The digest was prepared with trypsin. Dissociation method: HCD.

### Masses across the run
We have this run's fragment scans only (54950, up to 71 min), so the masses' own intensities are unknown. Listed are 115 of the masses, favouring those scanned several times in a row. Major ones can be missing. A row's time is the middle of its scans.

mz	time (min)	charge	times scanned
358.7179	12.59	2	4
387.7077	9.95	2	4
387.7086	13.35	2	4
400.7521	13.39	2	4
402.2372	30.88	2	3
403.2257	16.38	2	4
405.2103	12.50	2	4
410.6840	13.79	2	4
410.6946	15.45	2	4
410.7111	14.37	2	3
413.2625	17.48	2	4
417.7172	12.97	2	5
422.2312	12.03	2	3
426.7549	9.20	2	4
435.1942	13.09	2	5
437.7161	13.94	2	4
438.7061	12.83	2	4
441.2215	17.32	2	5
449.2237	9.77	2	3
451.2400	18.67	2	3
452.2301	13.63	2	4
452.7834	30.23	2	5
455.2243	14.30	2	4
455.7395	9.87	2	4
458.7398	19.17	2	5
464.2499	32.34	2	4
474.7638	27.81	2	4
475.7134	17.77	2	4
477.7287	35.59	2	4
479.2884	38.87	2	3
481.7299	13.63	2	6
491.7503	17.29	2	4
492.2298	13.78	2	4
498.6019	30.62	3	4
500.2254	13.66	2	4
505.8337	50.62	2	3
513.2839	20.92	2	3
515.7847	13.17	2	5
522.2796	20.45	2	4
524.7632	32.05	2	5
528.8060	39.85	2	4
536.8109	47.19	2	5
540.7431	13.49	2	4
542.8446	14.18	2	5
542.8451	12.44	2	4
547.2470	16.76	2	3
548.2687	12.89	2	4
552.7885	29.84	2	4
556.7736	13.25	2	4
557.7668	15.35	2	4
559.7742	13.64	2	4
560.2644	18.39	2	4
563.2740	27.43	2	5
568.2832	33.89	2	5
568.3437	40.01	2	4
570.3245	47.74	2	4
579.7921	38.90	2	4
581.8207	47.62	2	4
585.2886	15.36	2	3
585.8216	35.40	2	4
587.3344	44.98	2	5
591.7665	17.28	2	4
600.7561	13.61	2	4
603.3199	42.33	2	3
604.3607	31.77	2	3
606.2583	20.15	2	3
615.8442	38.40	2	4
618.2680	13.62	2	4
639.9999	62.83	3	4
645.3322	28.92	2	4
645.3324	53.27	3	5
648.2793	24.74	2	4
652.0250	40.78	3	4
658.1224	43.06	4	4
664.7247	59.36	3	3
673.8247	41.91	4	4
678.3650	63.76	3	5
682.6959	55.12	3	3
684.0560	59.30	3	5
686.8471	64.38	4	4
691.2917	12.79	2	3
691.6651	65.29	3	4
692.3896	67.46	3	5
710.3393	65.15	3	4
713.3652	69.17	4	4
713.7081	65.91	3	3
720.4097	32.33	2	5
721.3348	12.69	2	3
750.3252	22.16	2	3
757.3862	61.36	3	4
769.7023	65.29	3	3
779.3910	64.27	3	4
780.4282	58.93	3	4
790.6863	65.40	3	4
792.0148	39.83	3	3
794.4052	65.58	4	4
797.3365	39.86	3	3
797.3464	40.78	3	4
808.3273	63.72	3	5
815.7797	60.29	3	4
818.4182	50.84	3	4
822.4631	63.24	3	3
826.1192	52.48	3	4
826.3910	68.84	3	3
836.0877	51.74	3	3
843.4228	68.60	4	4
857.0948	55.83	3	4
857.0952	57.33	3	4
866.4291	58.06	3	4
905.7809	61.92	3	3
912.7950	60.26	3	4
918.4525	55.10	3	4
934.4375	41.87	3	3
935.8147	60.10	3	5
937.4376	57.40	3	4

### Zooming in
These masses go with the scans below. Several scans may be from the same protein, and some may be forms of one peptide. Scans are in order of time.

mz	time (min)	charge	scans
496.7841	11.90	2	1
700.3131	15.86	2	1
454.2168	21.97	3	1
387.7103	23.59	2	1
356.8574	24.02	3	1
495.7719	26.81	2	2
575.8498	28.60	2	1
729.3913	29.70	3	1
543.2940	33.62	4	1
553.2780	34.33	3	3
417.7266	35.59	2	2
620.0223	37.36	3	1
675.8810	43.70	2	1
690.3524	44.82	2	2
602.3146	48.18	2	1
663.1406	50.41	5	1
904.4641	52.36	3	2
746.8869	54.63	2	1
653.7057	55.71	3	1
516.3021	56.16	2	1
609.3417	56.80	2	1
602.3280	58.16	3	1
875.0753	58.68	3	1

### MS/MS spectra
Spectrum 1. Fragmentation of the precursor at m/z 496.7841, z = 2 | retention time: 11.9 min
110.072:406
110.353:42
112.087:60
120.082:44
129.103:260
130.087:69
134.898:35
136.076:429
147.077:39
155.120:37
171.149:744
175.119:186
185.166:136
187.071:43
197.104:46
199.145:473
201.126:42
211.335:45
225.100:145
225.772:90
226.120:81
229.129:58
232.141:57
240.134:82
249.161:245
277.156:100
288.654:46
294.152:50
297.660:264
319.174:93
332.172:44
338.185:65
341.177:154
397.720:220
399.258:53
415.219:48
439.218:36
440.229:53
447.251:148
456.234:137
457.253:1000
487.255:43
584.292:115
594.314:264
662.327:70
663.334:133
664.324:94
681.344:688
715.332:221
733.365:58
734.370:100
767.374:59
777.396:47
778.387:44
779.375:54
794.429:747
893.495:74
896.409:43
Matched peaks: y4 (457.253); y7 (794.429); a2 (171.149); y6 (681.344); b2 (199.145); imm. H (110.072); y5²⁺ (297.660); y5 (594.314); y7²⁺ (397.720); y1 (175.119); y6²⁺ (341.177); y8²⁺ (447.251); internal SH (225.100); y6-H2O (663.334); y6-NH3 (664.324); internal PQ (226.120); y8 (893.495); internal ISH (338.185); imm. R-NH3 (112.087); y4²⁺ (229.129); y2 (232.141); y4-NH3 (440.229); b4 (399.258); y7-NH3 (777.396); internal SH-CO (197.104); y6-H2O²⁺ (332.172); internal IS (201.126)
Ranking:
1. VVISHPQGR: 99%
Likely also present: YLMQHGSR/2 at m/z 496.24, with b2 (277.156); y3 (319.174); y4 (456.234); y5 (584.292); y6 (715.332)

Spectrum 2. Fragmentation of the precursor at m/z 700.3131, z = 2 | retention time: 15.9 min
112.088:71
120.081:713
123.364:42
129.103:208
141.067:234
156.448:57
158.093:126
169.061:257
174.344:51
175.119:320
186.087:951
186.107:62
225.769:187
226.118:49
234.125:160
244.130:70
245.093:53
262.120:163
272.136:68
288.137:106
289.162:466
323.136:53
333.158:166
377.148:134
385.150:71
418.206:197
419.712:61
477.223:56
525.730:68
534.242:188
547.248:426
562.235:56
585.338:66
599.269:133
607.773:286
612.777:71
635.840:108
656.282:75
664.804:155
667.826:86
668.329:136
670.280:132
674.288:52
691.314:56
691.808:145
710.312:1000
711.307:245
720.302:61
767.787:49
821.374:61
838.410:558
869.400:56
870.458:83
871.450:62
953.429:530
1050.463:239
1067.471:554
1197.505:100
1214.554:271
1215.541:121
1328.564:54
Matched peaks: y5 (710.312); b2 (186.087); imm. F (120.081); y6 (838.410); y8 (1067.471); y7 (953.429); y2 (289.162); y4 (547.248); y1 (175.119); y9²⁺ (607.773); y9 (1214.554); b2-NH3 (169.061); y8-NH3 (1050.463); y3 (418.206); y8²⁺ (534.242); b3 (333.158); internal NF (262.120); internal NF-CO (234.125); y10²⁺ (664.804); p-NH3²⁺ (691.808); internal FND (377.148); y9-NH3²⁺ (599.269); a2 (158.093); y9-NH3 (1197.505); y10-NH3²⁺ (656.282); imm. R-NH3 (112.088); internal DK (244.130); y8-NH3²⁺ (525.730); y2-NH3 (272.136); y6-NH3 (821.374); y6²⁺ (419.712); p-H2O²⁺ (691.314); y7²⁺ (477.223); b5 (562.235); y10 (1328.564)
Ranking:
1. ANFNDKYEENR: 99%

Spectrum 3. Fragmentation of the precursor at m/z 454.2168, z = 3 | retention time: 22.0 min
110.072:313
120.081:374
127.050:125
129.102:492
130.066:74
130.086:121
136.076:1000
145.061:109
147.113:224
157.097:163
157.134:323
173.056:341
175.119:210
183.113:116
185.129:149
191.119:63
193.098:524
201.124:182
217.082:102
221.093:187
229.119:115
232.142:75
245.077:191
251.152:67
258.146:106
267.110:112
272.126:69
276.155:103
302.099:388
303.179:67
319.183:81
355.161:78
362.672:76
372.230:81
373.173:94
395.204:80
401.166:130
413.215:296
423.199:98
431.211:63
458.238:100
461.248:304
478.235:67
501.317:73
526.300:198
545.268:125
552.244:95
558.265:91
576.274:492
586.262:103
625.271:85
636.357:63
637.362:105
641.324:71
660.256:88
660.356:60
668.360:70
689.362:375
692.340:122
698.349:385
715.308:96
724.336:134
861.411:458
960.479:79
Matched peaks: imm. Y (136.076); a2 (129.102); y7 (861.411); internal GDE (302.099); y6 (698.349); imm. H (110.072); y3 (413.215); y1 (147.113); y4 (526.300); b2 (157.097); b4 (401.166); y9²⁺ (545.268); y1-NH3 (130.086); y2-H2O (258.146); y2 (276.155); internal GDIH (423.199); a4 (373.173); y3-H2O (395.204); y8 (960.479); y2-NH3²⁺ (130.066); y5 (641.324); b3 (272.126); y7²⁺ (431.211)
Ranking:
1. VGDEVYGDIHEK: 99%

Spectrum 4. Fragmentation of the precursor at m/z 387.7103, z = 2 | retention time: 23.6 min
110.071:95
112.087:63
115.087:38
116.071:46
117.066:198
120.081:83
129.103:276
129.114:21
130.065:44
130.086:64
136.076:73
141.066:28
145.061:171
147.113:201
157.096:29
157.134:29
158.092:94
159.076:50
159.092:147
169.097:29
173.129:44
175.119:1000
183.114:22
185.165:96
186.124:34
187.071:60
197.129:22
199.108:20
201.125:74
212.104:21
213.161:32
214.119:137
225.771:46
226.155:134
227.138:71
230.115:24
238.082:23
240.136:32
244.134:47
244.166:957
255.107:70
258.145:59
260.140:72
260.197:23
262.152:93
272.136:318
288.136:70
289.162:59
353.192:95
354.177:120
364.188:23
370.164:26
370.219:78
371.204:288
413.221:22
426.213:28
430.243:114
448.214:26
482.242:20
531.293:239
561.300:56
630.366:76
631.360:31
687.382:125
Matched peaks: y2 (244.166); y1-H2O (129.103); y4 (531.293); y1 (147.113); a2 (117.066); b2 (145.061); imm. W (159.092); y2-H2O (226.155); y6 (687.382); y3 (430.243); y5 (630.366); y2-NH3 (227.138); y1-NH3 (130.086); internal GVT (258.145); internal GVT-H2O (240.136); y3-NH3 (413.221)
Ranking:
1. SGVTWPK: 99%

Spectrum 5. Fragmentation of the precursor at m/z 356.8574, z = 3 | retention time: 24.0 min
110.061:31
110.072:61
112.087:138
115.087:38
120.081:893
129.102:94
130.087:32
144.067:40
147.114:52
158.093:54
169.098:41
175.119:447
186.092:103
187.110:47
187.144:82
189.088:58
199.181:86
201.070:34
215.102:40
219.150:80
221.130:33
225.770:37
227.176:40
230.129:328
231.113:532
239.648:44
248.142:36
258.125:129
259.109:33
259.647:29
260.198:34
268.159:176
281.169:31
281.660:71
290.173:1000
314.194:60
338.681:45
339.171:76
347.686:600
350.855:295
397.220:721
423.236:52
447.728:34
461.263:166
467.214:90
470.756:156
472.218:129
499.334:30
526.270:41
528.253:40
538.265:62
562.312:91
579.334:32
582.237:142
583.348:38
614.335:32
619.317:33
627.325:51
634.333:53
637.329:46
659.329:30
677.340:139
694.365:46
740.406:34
Matched peaks: y4²⁺ (290.173); imm. F (120.081); y6²⁺ (397.220); y5²⁺ (347.686); y1 (175.119); p-H2O³⁺ (350.855); y3-NH3 (461.263); y7²⁺ (470.756); y5-NH3 (677.340); imm. R-NH3 (112.087); b4-H2O (472.218); b2-H2O (258.125); y4-NH3 (562.312); y5-NH3²⁺ (339.171); y4-NH3²⁺ (281.660); y2-NH3 (314.194); y1-NH3 (158.093); internal VD-CO (187.110); y5 (694.365); y5-H2O²⁺ (338.681); y3²⁺ (239.648); internal VD (215.102); a2 (248.142); b7²⁺ (447.728); b2-NH3 (259.109); y4 (579.334); y4-H2O²⁺ (281.169)
Ranking:
1. QFVDTFRR: 99%

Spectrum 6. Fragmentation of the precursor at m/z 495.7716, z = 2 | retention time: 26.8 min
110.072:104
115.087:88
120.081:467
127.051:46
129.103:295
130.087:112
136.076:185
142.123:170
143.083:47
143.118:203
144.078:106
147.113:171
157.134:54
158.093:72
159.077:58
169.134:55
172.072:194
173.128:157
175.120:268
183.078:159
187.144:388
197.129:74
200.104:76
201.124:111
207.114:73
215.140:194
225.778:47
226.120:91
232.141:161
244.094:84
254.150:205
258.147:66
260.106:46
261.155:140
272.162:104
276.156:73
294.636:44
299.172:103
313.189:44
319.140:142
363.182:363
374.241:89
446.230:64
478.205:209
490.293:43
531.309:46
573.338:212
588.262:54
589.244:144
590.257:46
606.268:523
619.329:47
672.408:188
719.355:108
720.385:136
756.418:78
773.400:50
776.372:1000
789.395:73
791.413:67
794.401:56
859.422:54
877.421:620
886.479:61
Matched peaks: imm. F (120.081); y1-H2O (129.103); y5 (573.338); b2 (172.072); y6 (672.408); y1 (147.113); b3 (319.140); y2 (261.155); y1-NH3 (130.087); a2 (144.078); y3 (374.241)
Ranking:
1. NGFVAQLNK: 99%

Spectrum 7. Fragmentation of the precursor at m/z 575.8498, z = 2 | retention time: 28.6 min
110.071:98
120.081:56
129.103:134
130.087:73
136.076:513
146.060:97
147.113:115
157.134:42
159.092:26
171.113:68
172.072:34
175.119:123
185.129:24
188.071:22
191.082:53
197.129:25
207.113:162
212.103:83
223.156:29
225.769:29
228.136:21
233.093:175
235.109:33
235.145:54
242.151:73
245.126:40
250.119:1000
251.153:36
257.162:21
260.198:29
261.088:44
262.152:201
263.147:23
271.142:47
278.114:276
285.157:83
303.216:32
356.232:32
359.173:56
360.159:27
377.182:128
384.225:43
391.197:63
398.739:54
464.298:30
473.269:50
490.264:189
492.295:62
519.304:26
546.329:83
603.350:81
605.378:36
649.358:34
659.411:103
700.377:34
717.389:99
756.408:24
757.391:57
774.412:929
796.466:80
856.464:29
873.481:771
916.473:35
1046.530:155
Matched peaks: y1-H2O (129.103); y1 (147.113); y7 (659.411); imm. H (110.071); y6 (546.329); y8 (796.466); y1-NH3 (130.087); b3 (242.151); b2 (171.113); b5 (492.295); y8²⁺ (398.739); b6 (605.378); a5 (464.298); y2 (260.198); y11²⁺ (519.304)
Ranking:
1. LGALHIAGGTIK: 99%

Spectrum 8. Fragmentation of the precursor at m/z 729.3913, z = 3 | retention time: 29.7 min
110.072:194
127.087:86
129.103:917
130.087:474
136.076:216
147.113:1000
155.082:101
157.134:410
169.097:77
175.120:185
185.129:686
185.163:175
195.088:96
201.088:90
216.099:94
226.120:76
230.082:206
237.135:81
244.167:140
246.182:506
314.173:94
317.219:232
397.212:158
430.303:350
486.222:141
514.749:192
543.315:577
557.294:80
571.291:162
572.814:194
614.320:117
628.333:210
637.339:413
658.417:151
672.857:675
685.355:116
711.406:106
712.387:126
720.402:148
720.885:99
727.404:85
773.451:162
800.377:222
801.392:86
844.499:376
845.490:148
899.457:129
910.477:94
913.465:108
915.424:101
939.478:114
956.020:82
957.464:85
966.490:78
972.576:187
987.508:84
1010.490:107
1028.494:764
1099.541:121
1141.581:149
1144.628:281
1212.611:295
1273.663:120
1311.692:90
Matched peaks: y1 (147.113); y1-H2O (129.103); y1-NH3 (130.087); imm. Y (136.076); a2 (185.163); y16²⁺ (910.477); y18²⁺ (987.508); b18²⁺ (956.020); y8 (966.490)
Ranking:
1. VIPGPGDKPM[Oxidation]IVVNYKGEEK: 30%
2. VIPGP[Oxidation]GDKPMIVVNYKGEEK: 5%
The peaks do not settle the modification site.

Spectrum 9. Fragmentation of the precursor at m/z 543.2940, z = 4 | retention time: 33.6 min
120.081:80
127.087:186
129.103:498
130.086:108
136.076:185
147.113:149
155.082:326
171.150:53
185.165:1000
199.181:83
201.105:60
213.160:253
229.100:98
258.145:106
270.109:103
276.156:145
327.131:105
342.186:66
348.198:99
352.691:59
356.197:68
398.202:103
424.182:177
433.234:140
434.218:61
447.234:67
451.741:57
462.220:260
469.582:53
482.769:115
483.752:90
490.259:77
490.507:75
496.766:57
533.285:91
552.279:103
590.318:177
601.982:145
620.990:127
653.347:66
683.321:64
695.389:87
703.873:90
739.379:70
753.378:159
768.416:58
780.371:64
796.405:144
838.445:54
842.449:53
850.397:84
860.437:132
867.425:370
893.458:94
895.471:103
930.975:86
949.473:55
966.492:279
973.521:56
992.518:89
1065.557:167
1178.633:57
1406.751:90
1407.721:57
Matched peaks: a2 (185.165); y1-H2O (129.103); y7 (867.425); internal PG (155.082); y8 (966.492); y4 (462.220); b2 (213.160); internal PG-CO (127.087); imm. Y (136.076); y5 (590.318); internal PGPGD (424.182); y9 (1065.557); y6 (753.378); y1 (147.113); y2 (276.156); y16³⁺ (601.982); y17³⁺ (620.990); y1-NH3 (130.086); y2-H2O (258.145); internal GPGD (327.131); internal PGPGDK (552.279); internal PGDK (398.202); internal PGD (270.109); internal PM (229.100); y16-H2O²⁺ (893.458); y9²⁺ (533.285); y12²⁺ (703.873); y12 (1406.751); y8²⁺ (483.752); b10 (992.518); y17²⁺ (930.975); y7-NH3 (850.397); y18⁴⁺ (490.259); y18⁴⁺ isotope (490.507); internal PMI (342.186); y18³⁺ (653.347); y7²⁺ (434.218); internal PM-CO (201.105); y10 (1178.633); b10²⁺ (496.766); y8-NH3 (949.473); y12³⁺ (469.582)
Ranking:
1. VIPGPGDKPMIVVNYKGEEK: 99%

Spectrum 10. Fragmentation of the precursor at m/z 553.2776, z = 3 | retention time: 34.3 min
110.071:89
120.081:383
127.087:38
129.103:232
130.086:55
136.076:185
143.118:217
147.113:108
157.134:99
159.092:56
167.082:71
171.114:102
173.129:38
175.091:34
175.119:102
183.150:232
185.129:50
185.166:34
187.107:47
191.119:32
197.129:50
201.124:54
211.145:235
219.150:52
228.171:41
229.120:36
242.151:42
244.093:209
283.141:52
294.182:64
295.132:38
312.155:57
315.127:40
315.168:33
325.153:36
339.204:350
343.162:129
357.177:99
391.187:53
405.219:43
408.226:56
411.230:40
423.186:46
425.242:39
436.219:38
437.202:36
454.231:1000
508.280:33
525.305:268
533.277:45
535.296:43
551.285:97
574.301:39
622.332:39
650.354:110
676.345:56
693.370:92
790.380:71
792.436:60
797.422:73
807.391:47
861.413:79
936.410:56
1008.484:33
Matched peaks: imm. F (120.081); y1-H2O (129.103); imm. Y (136.076); y5 (650.354); y1 (147.113); internal VEQ (357.177); y4 (551.285); b8 (861.413); y6 (797.422); b7 (790.380); y2 (294.182); y1-NH3 (130.086); internal PGQ (283.141); y4-H2O (533.277); y3-NH3 (405.219); b5 (574.301); b9 (1008.484)
Ranking:
1. KPGQYSEAFVEQFK: 99%

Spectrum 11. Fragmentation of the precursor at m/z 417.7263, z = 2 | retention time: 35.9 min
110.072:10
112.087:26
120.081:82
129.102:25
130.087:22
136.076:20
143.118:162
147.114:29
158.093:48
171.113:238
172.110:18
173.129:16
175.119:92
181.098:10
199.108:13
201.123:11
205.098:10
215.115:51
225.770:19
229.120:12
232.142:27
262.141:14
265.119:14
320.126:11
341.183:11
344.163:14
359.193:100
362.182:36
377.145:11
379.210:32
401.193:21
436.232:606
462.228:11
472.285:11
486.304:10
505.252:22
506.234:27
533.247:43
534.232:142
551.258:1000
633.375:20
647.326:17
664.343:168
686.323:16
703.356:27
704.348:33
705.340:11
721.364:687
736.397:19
Matched peaks: y5 (551.258); y7 (721.364); y4 (436.232); b2 (171.113); y6 (664.343); a2 (143.118); y5-NH3 (534.232); y1 (175.119); imm. F (120.081); y2-NH3 (215.115); y1-NH3 (158.093); y5-H2O (533.247); y3-NH3 (362.182); y3 (379.210); y7-H2O (703.356); y2 (232.142); imm. R-NH3 (112.087); internal LD (229.120); internal LD-CO (201.123); internal DGF (320.126); internal DGFG (377.145); internal GF (205.098)
Ranking:
1. IGLDGFGR: 99%

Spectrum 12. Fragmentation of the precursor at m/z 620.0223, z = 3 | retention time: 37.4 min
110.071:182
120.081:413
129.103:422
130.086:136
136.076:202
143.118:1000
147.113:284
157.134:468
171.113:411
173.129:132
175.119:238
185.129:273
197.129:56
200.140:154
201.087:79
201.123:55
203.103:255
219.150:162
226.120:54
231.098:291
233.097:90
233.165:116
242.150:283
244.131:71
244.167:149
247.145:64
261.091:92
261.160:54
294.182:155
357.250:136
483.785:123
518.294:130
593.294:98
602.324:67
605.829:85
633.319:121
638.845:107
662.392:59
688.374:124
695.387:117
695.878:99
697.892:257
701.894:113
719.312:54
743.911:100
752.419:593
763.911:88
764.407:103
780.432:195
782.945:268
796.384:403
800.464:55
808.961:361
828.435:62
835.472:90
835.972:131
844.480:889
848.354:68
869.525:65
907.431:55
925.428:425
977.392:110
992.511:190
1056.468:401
Matched peaks: a2 (143.118); y15²⁺ (844.480); y13²⁺ (752.419); internal IA-CO (157.134); y1-H2O (129.103); imm. F (120.081); b2 (171.113); y14²⁺ (808.961); y1 (147.113); b3 (242.150); internal IA (185.129); b15²⁺ (782.945); y2 (294.182); y1-NH3 (130.086); internal SI-CO (173.129); y15-NH3²⁺ (835.972); y12²⁺ (701.894); y13-NH3²⁺ (743.911); y5 (593.294); y15-H2O²⁺ (835.472); internal SI (201.123)
Ranking:
1. GIAITSISRPIRPSDFK: 90%

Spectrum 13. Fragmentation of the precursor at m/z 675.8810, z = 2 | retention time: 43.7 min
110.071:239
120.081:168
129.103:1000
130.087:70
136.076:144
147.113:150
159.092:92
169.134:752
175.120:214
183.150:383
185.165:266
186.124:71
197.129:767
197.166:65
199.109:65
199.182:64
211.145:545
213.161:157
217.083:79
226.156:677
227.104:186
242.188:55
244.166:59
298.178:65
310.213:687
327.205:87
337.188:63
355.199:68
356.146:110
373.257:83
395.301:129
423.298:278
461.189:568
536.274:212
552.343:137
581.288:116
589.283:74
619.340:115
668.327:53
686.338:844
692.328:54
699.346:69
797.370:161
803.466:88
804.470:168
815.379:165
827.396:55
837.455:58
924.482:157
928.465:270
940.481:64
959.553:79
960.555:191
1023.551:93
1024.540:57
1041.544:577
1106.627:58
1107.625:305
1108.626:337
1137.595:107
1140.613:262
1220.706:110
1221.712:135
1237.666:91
Matched peaks: y6 (686.338); b3 (310.213); y9 (1041.544); y4 (461.189); b2 (211.145); a2 (183.150); b4 (423.298); y8 (928.465); y10 (1140.613); y7 (815.379); y7-H2O (797.370); internal PVLLE (552.343); a4 (395.301); y11²⁺ (619.340); internal PEE (356.146); y11 (1237.666); y2-H2O (217.083); y5 (589.283); internal EPK (355.199); internal EPK-H2O (337.188); y6-H2O (668.327)
Ranking:
1. IPVLLEPKPEES: 99%
Likely also present: KLFGVTTLDVVR/2 at m/z 674.40, with y1 (175.120); b2 (242.188); y3 (373.257); y7 (803.466); y9 (959.553); y10 (1106.627)

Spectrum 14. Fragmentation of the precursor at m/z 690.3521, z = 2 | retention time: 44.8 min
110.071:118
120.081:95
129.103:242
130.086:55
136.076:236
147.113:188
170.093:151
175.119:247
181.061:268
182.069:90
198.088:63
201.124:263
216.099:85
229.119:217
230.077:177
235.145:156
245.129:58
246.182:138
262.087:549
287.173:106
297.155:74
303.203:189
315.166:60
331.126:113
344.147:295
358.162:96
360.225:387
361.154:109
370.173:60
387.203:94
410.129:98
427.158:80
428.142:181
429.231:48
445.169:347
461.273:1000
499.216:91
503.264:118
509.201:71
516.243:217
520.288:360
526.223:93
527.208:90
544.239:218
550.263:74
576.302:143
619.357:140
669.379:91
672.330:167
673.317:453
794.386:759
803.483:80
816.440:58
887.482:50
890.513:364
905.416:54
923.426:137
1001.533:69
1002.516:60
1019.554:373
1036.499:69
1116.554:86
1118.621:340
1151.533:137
Matched peaks: b2 (262.087); y9 (1019.554); y8 (890.513); y4 (520.288); y10 (1118.621); y1 (175.119); y5 (619.357); y4-NH3 (503.264); b3 (361.154); imm. F (120.081); y7 (803.483); b3-CH4SO (297.155); b2-CH4SO (198.088)
Ranking:
1. NM[Oxidation]VESLAVPTFR: 99%
Likely also present: VEDLEPFYPDR/2 at m/z 690.33, with b2 (229.119); b3 (344.147); y4 (550.263); y6 (794.386); y7 (923.426); y9 (1151.533)

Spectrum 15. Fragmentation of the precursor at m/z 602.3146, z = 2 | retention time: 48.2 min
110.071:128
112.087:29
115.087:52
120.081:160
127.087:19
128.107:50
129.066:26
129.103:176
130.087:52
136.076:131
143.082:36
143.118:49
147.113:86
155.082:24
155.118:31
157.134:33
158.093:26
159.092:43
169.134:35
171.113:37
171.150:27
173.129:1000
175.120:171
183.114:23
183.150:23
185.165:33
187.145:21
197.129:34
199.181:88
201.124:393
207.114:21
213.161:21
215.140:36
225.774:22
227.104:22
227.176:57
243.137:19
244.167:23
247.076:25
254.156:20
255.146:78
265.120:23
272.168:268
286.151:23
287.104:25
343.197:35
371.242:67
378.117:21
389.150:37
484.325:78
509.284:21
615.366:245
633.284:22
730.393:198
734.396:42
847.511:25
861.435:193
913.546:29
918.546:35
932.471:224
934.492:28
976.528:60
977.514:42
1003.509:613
Matched peaks: a2 (173.129); y9 (1003.509); b2 (201.124); y5 (615.366); y6 (730.393); y7 (861.435); y1 (175.120); y2-NH3 (255.146); y4 (484.325); y3 (371.242); internal AA-CO (115.087); internal VA-CO (143.118); internal VA (171.113); internal AAMD (389.150); internal AA (143.082); internal VP-CO (169.134); b4 (343.197); internal VP (197.129); internal LV-CO (185.165); imm. R-NH3 (112.087); y1-NH3 (158.093); internal MD (247.076); b2-H2O (183.114); a3 (244.167); internal LV (213.161); internal MDM (378.117)
Ranking:
1. TVAAMDMLVPR: 99%

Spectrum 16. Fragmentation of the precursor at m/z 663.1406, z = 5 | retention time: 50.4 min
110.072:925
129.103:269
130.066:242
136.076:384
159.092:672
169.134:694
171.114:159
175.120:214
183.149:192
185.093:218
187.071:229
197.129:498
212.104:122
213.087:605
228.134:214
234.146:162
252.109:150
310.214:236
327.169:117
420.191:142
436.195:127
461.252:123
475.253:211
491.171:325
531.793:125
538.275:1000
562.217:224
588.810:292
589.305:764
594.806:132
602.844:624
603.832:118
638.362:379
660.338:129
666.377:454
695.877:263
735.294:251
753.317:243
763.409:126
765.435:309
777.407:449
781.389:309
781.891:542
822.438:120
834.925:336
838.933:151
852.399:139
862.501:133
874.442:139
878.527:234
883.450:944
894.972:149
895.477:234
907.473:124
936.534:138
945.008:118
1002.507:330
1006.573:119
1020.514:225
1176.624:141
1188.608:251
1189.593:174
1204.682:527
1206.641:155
Matched peaks: y4 (538.275); y15²⁺ (883.450); imm. H (110.072); y15³⁺ (589.305); imm. W (159.092); y10²⁺ (602.844); internal PD (213.087); y10 (1204.682); y5 (666.377); y13²⁺ (777.407); imm. Y (136.076); y11²⁺ (638.362); y14²⁺ (834.925); b11-H2O (1002.507); y6 (765.435); y12²⁺ (695.877); y7 (878.527); b2 (187.071); b11 (1020.514); internal PDYDA (562.217); internal PD-CO (185.093); internal LN (228.134); y1 (175.120); internal AV (171.114); y15-H2O²⁺ (874.442); b13²⁺ (660.338); b16²⁺ (822.438); y8 (1006.573); internal PTQ (327.169)
Ranking:
1. EGAPTAVSHGLWLNIPDYDAPTQLVKPHER: 99%

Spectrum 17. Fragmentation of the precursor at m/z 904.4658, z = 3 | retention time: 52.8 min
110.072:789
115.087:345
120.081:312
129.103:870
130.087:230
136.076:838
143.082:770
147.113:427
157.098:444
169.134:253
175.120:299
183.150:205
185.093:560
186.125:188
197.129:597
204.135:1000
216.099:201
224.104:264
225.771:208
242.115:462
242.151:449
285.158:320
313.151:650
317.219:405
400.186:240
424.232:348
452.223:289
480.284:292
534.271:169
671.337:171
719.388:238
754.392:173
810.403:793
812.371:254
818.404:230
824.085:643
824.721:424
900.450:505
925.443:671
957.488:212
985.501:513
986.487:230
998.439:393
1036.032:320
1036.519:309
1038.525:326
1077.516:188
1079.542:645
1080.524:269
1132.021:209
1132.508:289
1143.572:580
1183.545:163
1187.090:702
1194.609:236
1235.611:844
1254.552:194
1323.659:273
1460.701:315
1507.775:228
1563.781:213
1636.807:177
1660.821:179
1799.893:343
Matched peaks: y2 (204.135); y1-H2O (129.103); y24²⁺ (1235.611); imm. Y (136.076); y8 (810.403); b2 (143.082); y23²⁺ (1187.090); internal PSGA (313.151); y20²⁺ (1079.542); internal VP (197.129); y22²⁺ (1143.572); internal PS (185.093); y18²⁺ (985.501); y16²⁺ (900.450); internal PSG (242.115); b3 (242.151); internal PS-CO (157.098); y1 (147.113); y3 (317.219); a2 (115.087); y16 (1799.893); y19²⁺ (1036.032); y4 (480.284); y12 (1323.659); internal PSG-H2O (224.104); internal VP-CO (169.134); internal PSGAS (400.186); y11 (1194.609); y1-NH3 (130.087); y14 (1507.775); internal SGA (216.099); y2-H2O (186.125); y14²⁺ (754.392)
Ranking:
1. AAVPSGASTGIYEALELRDGGSEYLGK: 90%

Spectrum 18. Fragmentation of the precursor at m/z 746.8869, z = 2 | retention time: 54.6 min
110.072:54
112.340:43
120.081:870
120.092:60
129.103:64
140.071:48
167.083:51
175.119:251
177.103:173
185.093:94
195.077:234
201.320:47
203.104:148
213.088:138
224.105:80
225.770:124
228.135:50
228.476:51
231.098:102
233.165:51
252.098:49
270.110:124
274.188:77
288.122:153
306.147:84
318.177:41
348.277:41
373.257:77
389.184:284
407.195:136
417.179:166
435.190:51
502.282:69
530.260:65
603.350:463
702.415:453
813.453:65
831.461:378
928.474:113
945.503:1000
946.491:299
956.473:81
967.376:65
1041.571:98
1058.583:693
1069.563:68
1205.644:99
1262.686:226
Matched peaks: y8 (945.503); imm. F (120.081); y9 (1058.583); y5 (603.350); y6 (702.415); y7 (831.461); y1 (175.119); y11 (1262.686); b4-H2O (417.179); b3 (288.122); a2 (203.104); b2-H2O (213.088); a4 (407.195); b3-H2O (270.110); y8-NH3 (928.474); b2 (231.098); y10 (1205.644); y9-NH3 (1041.571); internal TGF (306.147); y2 (274.188); y3 (373.257); b5-H2O (530.260); y7-H2O (813.453); b4 (435.190); internal LN (228.135)
Ranking:
1. ETGFLNEVTEVVR: 99%

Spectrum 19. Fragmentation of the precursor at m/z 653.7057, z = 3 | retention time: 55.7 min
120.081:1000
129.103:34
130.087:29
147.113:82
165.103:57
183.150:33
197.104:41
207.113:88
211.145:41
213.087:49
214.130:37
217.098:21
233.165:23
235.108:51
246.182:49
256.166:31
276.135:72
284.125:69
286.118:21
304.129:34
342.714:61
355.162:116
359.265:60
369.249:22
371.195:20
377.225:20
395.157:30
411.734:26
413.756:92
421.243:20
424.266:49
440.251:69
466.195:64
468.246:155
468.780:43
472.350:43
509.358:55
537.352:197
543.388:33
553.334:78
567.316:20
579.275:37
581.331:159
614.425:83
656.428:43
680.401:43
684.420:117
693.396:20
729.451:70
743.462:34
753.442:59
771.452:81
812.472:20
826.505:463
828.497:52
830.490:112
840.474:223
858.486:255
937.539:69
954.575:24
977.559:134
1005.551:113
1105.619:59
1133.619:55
Matched peaks: imm. F (120.081); y8 (826.505); b8 (858.486); b8-H2O (840.474); b5 (537.352); internal PDAALL (581.331); internal PDAAL (468.246); a9 (977.559); b6 (684.420); internal PDAA (355.162); b9 (1005.551); a8 (830.490); y8²⁺ (413.756); internal FS-CO (207.113); y6 (614.425); y1 (147.113); b7 (771.452); internal FQ (276.135); y7 (729.451); y9-NH3 (937.539); internal PDA (284.125); b6²⁺ (342.714); y3 (359.265); b7-H2O (753.442); a10 (1105.619); b10 (1133.619); a5 (509.358); internal FS (235.108); internal PD (213.087); y2 (246.182); b4 (424.266); y9-H2O²⁺ (468.780); y4 (472.350); a6 (656.428); internal PI (211.145); b2-NH3 (197.104); b2 (214.130); a7 (743.462); y1-H2O (129.103); internal PI-CO (183.150); y5 (543.388); internal AAL (256.166); y1-NH3 (130.087); internal AALL (369.249); internal FS-H2O (217.098); internal DAAL (371.195); b7-H2O²⁺ (377.225); b10²⁺ (567.316)
Ranking:
1. GRPIIFSSFQPDAALLVK: 99%

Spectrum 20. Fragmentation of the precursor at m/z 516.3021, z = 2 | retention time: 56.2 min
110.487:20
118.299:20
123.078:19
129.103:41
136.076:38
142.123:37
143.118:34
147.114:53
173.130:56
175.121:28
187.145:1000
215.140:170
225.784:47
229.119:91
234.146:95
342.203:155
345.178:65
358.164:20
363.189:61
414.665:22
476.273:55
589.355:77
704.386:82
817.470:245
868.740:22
Matched peaks: a2 (187.145); y7 (817.470); b2 (215.140); internal ILD (342.203); y2 (234.146); internal LD (229.119); y6 (704.386); y5 (589.355); y3-H2O (345.178); y3 (363.189); y4 (476.273); y1 (147.114); y1-H2O (129.103)
Ranking:
1. TILDLLESK: 99%

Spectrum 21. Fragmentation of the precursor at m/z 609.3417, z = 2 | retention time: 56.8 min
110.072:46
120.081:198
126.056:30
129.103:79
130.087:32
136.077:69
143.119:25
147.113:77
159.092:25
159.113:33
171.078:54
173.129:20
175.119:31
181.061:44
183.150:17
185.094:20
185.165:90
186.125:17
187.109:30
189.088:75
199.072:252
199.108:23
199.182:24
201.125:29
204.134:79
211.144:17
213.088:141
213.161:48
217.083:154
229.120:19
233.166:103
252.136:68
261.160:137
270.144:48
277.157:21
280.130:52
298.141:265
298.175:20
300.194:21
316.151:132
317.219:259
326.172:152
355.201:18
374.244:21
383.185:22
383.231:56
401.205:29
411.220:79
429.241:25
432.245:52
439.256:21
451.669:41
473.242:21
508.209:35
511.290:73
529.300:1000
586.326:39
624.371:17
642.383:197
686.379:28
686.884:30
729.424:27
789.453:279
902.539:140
Matched peaks: y5 (529.300); y7 (789.453); b3-H2O (298.141); y3 (317.219); b2-H2O (199.072); imm. F (120.081); y6 (642.383); b2 (217.083); internal IPD (326.172); internal PD (213.088); y8 (902.539); internal IF (261.160); b3 (316.151); internal IF-CO (233.166); internal VI-CO (185.165); y1-H2O (129.103); y2 (204.134); y1 (147.113); a2 (189.088); y5-H2O (511.290); y4 (432.245); internal VI (213.161); y1-NH3 (130.087); y2-NH3 (187.109); internal DL-CO (201.125); internal IPDL (439.256); internal FIPD (473.242); internal IFI (374.244); y3-NH3 (300.194); internal PD-CO (185.094); internal DL (229.120); internal IP-CO (183.150); y6-H2O (624.371); y2-H2O (186.125); internal IP (211.144)
Ranking:
1. ESVIFIPDLGK: 99%

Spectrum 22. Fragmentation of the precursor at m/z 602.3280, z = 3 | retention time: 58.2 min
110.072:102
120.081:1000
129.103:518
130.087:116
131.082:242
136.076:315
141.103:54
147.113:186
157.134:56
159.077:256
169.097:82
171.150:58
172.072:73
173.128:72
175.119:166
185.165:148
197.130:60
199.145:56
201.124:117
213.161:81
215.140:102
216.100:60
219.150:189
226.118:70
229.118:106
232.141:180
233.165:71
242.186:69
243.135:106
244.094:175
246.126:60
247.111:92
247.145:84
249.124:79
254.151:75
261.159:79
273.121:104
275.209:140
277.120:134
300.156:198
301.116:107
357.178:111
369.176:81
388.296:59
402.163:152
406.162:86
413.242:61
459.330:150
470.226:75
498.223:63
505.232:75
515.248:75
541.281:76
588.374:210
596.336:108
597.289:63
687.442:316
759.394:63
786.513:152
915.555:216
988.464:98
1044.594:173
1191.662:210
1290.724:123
Matched peaks: imm. F (120.081); y1-H2O (129.103); y6 (687.442); b2 (159.077); a2 (131.082); y8 (915.555); y10 (1191.662); y5 (588.374); internal VEA (300.156); internal VF-CO (219.150); y1 (147.113); internal NE (244.094); y9 (1044.594); b4 (402.163); y7 (786.513); y4 (459.330); internal IV-CO (185.165); y2 (275.209); internal FE (277.120); y11 (1290.724); internal EV-CO (201.124); y1-NH3 (130.087); internal NEI (357.178); y10²⁺ (596.336); internal GNE (301.116); internal EV (229.118); internal EI (243.135); b3 (273.121); internal EI-CO (215.140); internal FEE (406.162); internal VF (247.145); internal IV (213.161); internal FE-CO (249.124); internal VFEE (505.232); b5 (515.248); internal GN (172.072); internal LK (242.186); b6-NH3 (597.289); b5-NH3 (498.223); internal VEAL (413.242); internal NE-CO (216.100); y3 (388.296); internal VV-CO (171.150); internal VV (199.145)
Ranking:
1. TGNEIVFEEVVEALKK: 99%

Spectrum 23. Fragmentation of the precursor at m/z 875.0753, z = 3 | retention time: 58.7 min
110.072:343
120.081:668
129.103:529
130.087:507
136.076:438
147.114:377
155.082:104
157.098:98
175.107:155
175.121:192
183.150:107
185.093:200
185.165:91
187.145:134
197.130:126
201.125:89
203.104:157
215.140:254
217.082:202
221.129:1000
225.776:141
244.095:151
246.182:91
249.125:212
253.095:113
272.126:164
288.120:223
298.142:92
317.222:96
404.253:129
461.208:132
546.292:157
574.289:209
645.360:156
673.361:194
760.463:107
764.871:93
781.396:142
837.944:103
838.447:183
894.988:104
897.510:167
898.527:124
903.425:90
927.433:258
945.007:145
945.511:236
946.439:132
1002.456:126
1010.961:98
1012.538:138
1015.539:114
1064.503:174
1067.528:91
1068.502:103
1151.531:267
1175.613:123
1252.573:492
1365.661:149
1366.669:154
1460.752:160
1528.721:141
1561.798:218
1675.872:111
Matched peaks: imm. F (120.081); y11 (1252.573); imm. Y (136.076); imm. H (110.072); y10 (1151.531); y8 (927.433); internal SEA (288.120); b2-H2O (185.093); y1 (175.121); y9 (1064.503); b3-H2O (272.126); b2 (203.104); a2 (175.107); y12 isotope (1366.669); y12 (1365.661); y13 (1528.721); y16²⁺ (946.439); y17-NH3²⁺ (1002.456); y17²⁺ (1010.961); y13²⁺ (764.871)
Ranking:
1. TTSEALESFEYITSHGNFGFTER: 90%
Likely also present: TFQDSGVTLLTGDLYDHGSLVSAVK/3 at m/z 875.11, with y1 (147.114); y2 (246.182); b2 (249.125); y3 (317.222); y4 (404.253); y8 (760.463); y11 (1175.613); y14 (1460.752); y15 (1561.798)

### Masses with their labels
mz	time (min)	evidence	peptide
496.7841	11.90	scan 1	VVISHPQGR
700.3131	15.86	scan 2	ANFNDKYEENR
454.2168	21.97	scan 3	VGDEVYGDIHEK
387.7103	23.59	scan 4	SGVTWPK
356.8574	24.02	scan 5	QFVDTFRR
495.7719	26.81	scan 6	NGFVAQLNK
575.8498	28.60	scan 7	LGALHIAGGTIK
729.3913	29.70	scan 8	VIPGPGDKPM[Oxidation]IVVNYKGEEK (only a guess)
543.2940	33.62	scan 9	VIPGPGDKPMIVVNYKGEEK
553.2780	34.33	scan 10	KPGQYSEAFVEQFK
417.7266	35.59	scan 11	IGLDGFGR
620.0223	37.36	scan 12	GIAITSISRPIRPSDFK
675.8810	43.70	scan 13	IPVLLEPKPEES
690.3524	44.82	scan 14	NM[Oxidation]VESLAVPTFR
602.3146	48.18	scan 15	TVAAMDMLVPR
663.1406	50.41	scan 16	EGAPTAVSHGLWLNIPDYDAPTQLVKPHER
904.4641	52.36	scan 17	AAVPSGASTGIYEALELRDGGSEYLGK
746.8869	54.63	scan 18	ETGFLNEVTEVVR
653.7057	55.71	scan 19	GRPIIFSSFQPDAALLVK
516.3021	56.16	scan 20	TILDLLESK
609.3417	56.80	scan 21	ESVIFIPDLGK
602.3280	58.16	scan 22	TGNEIVFEEVVEALKK
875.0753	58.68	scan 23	TTSEALESFEYITSHGNFGFTER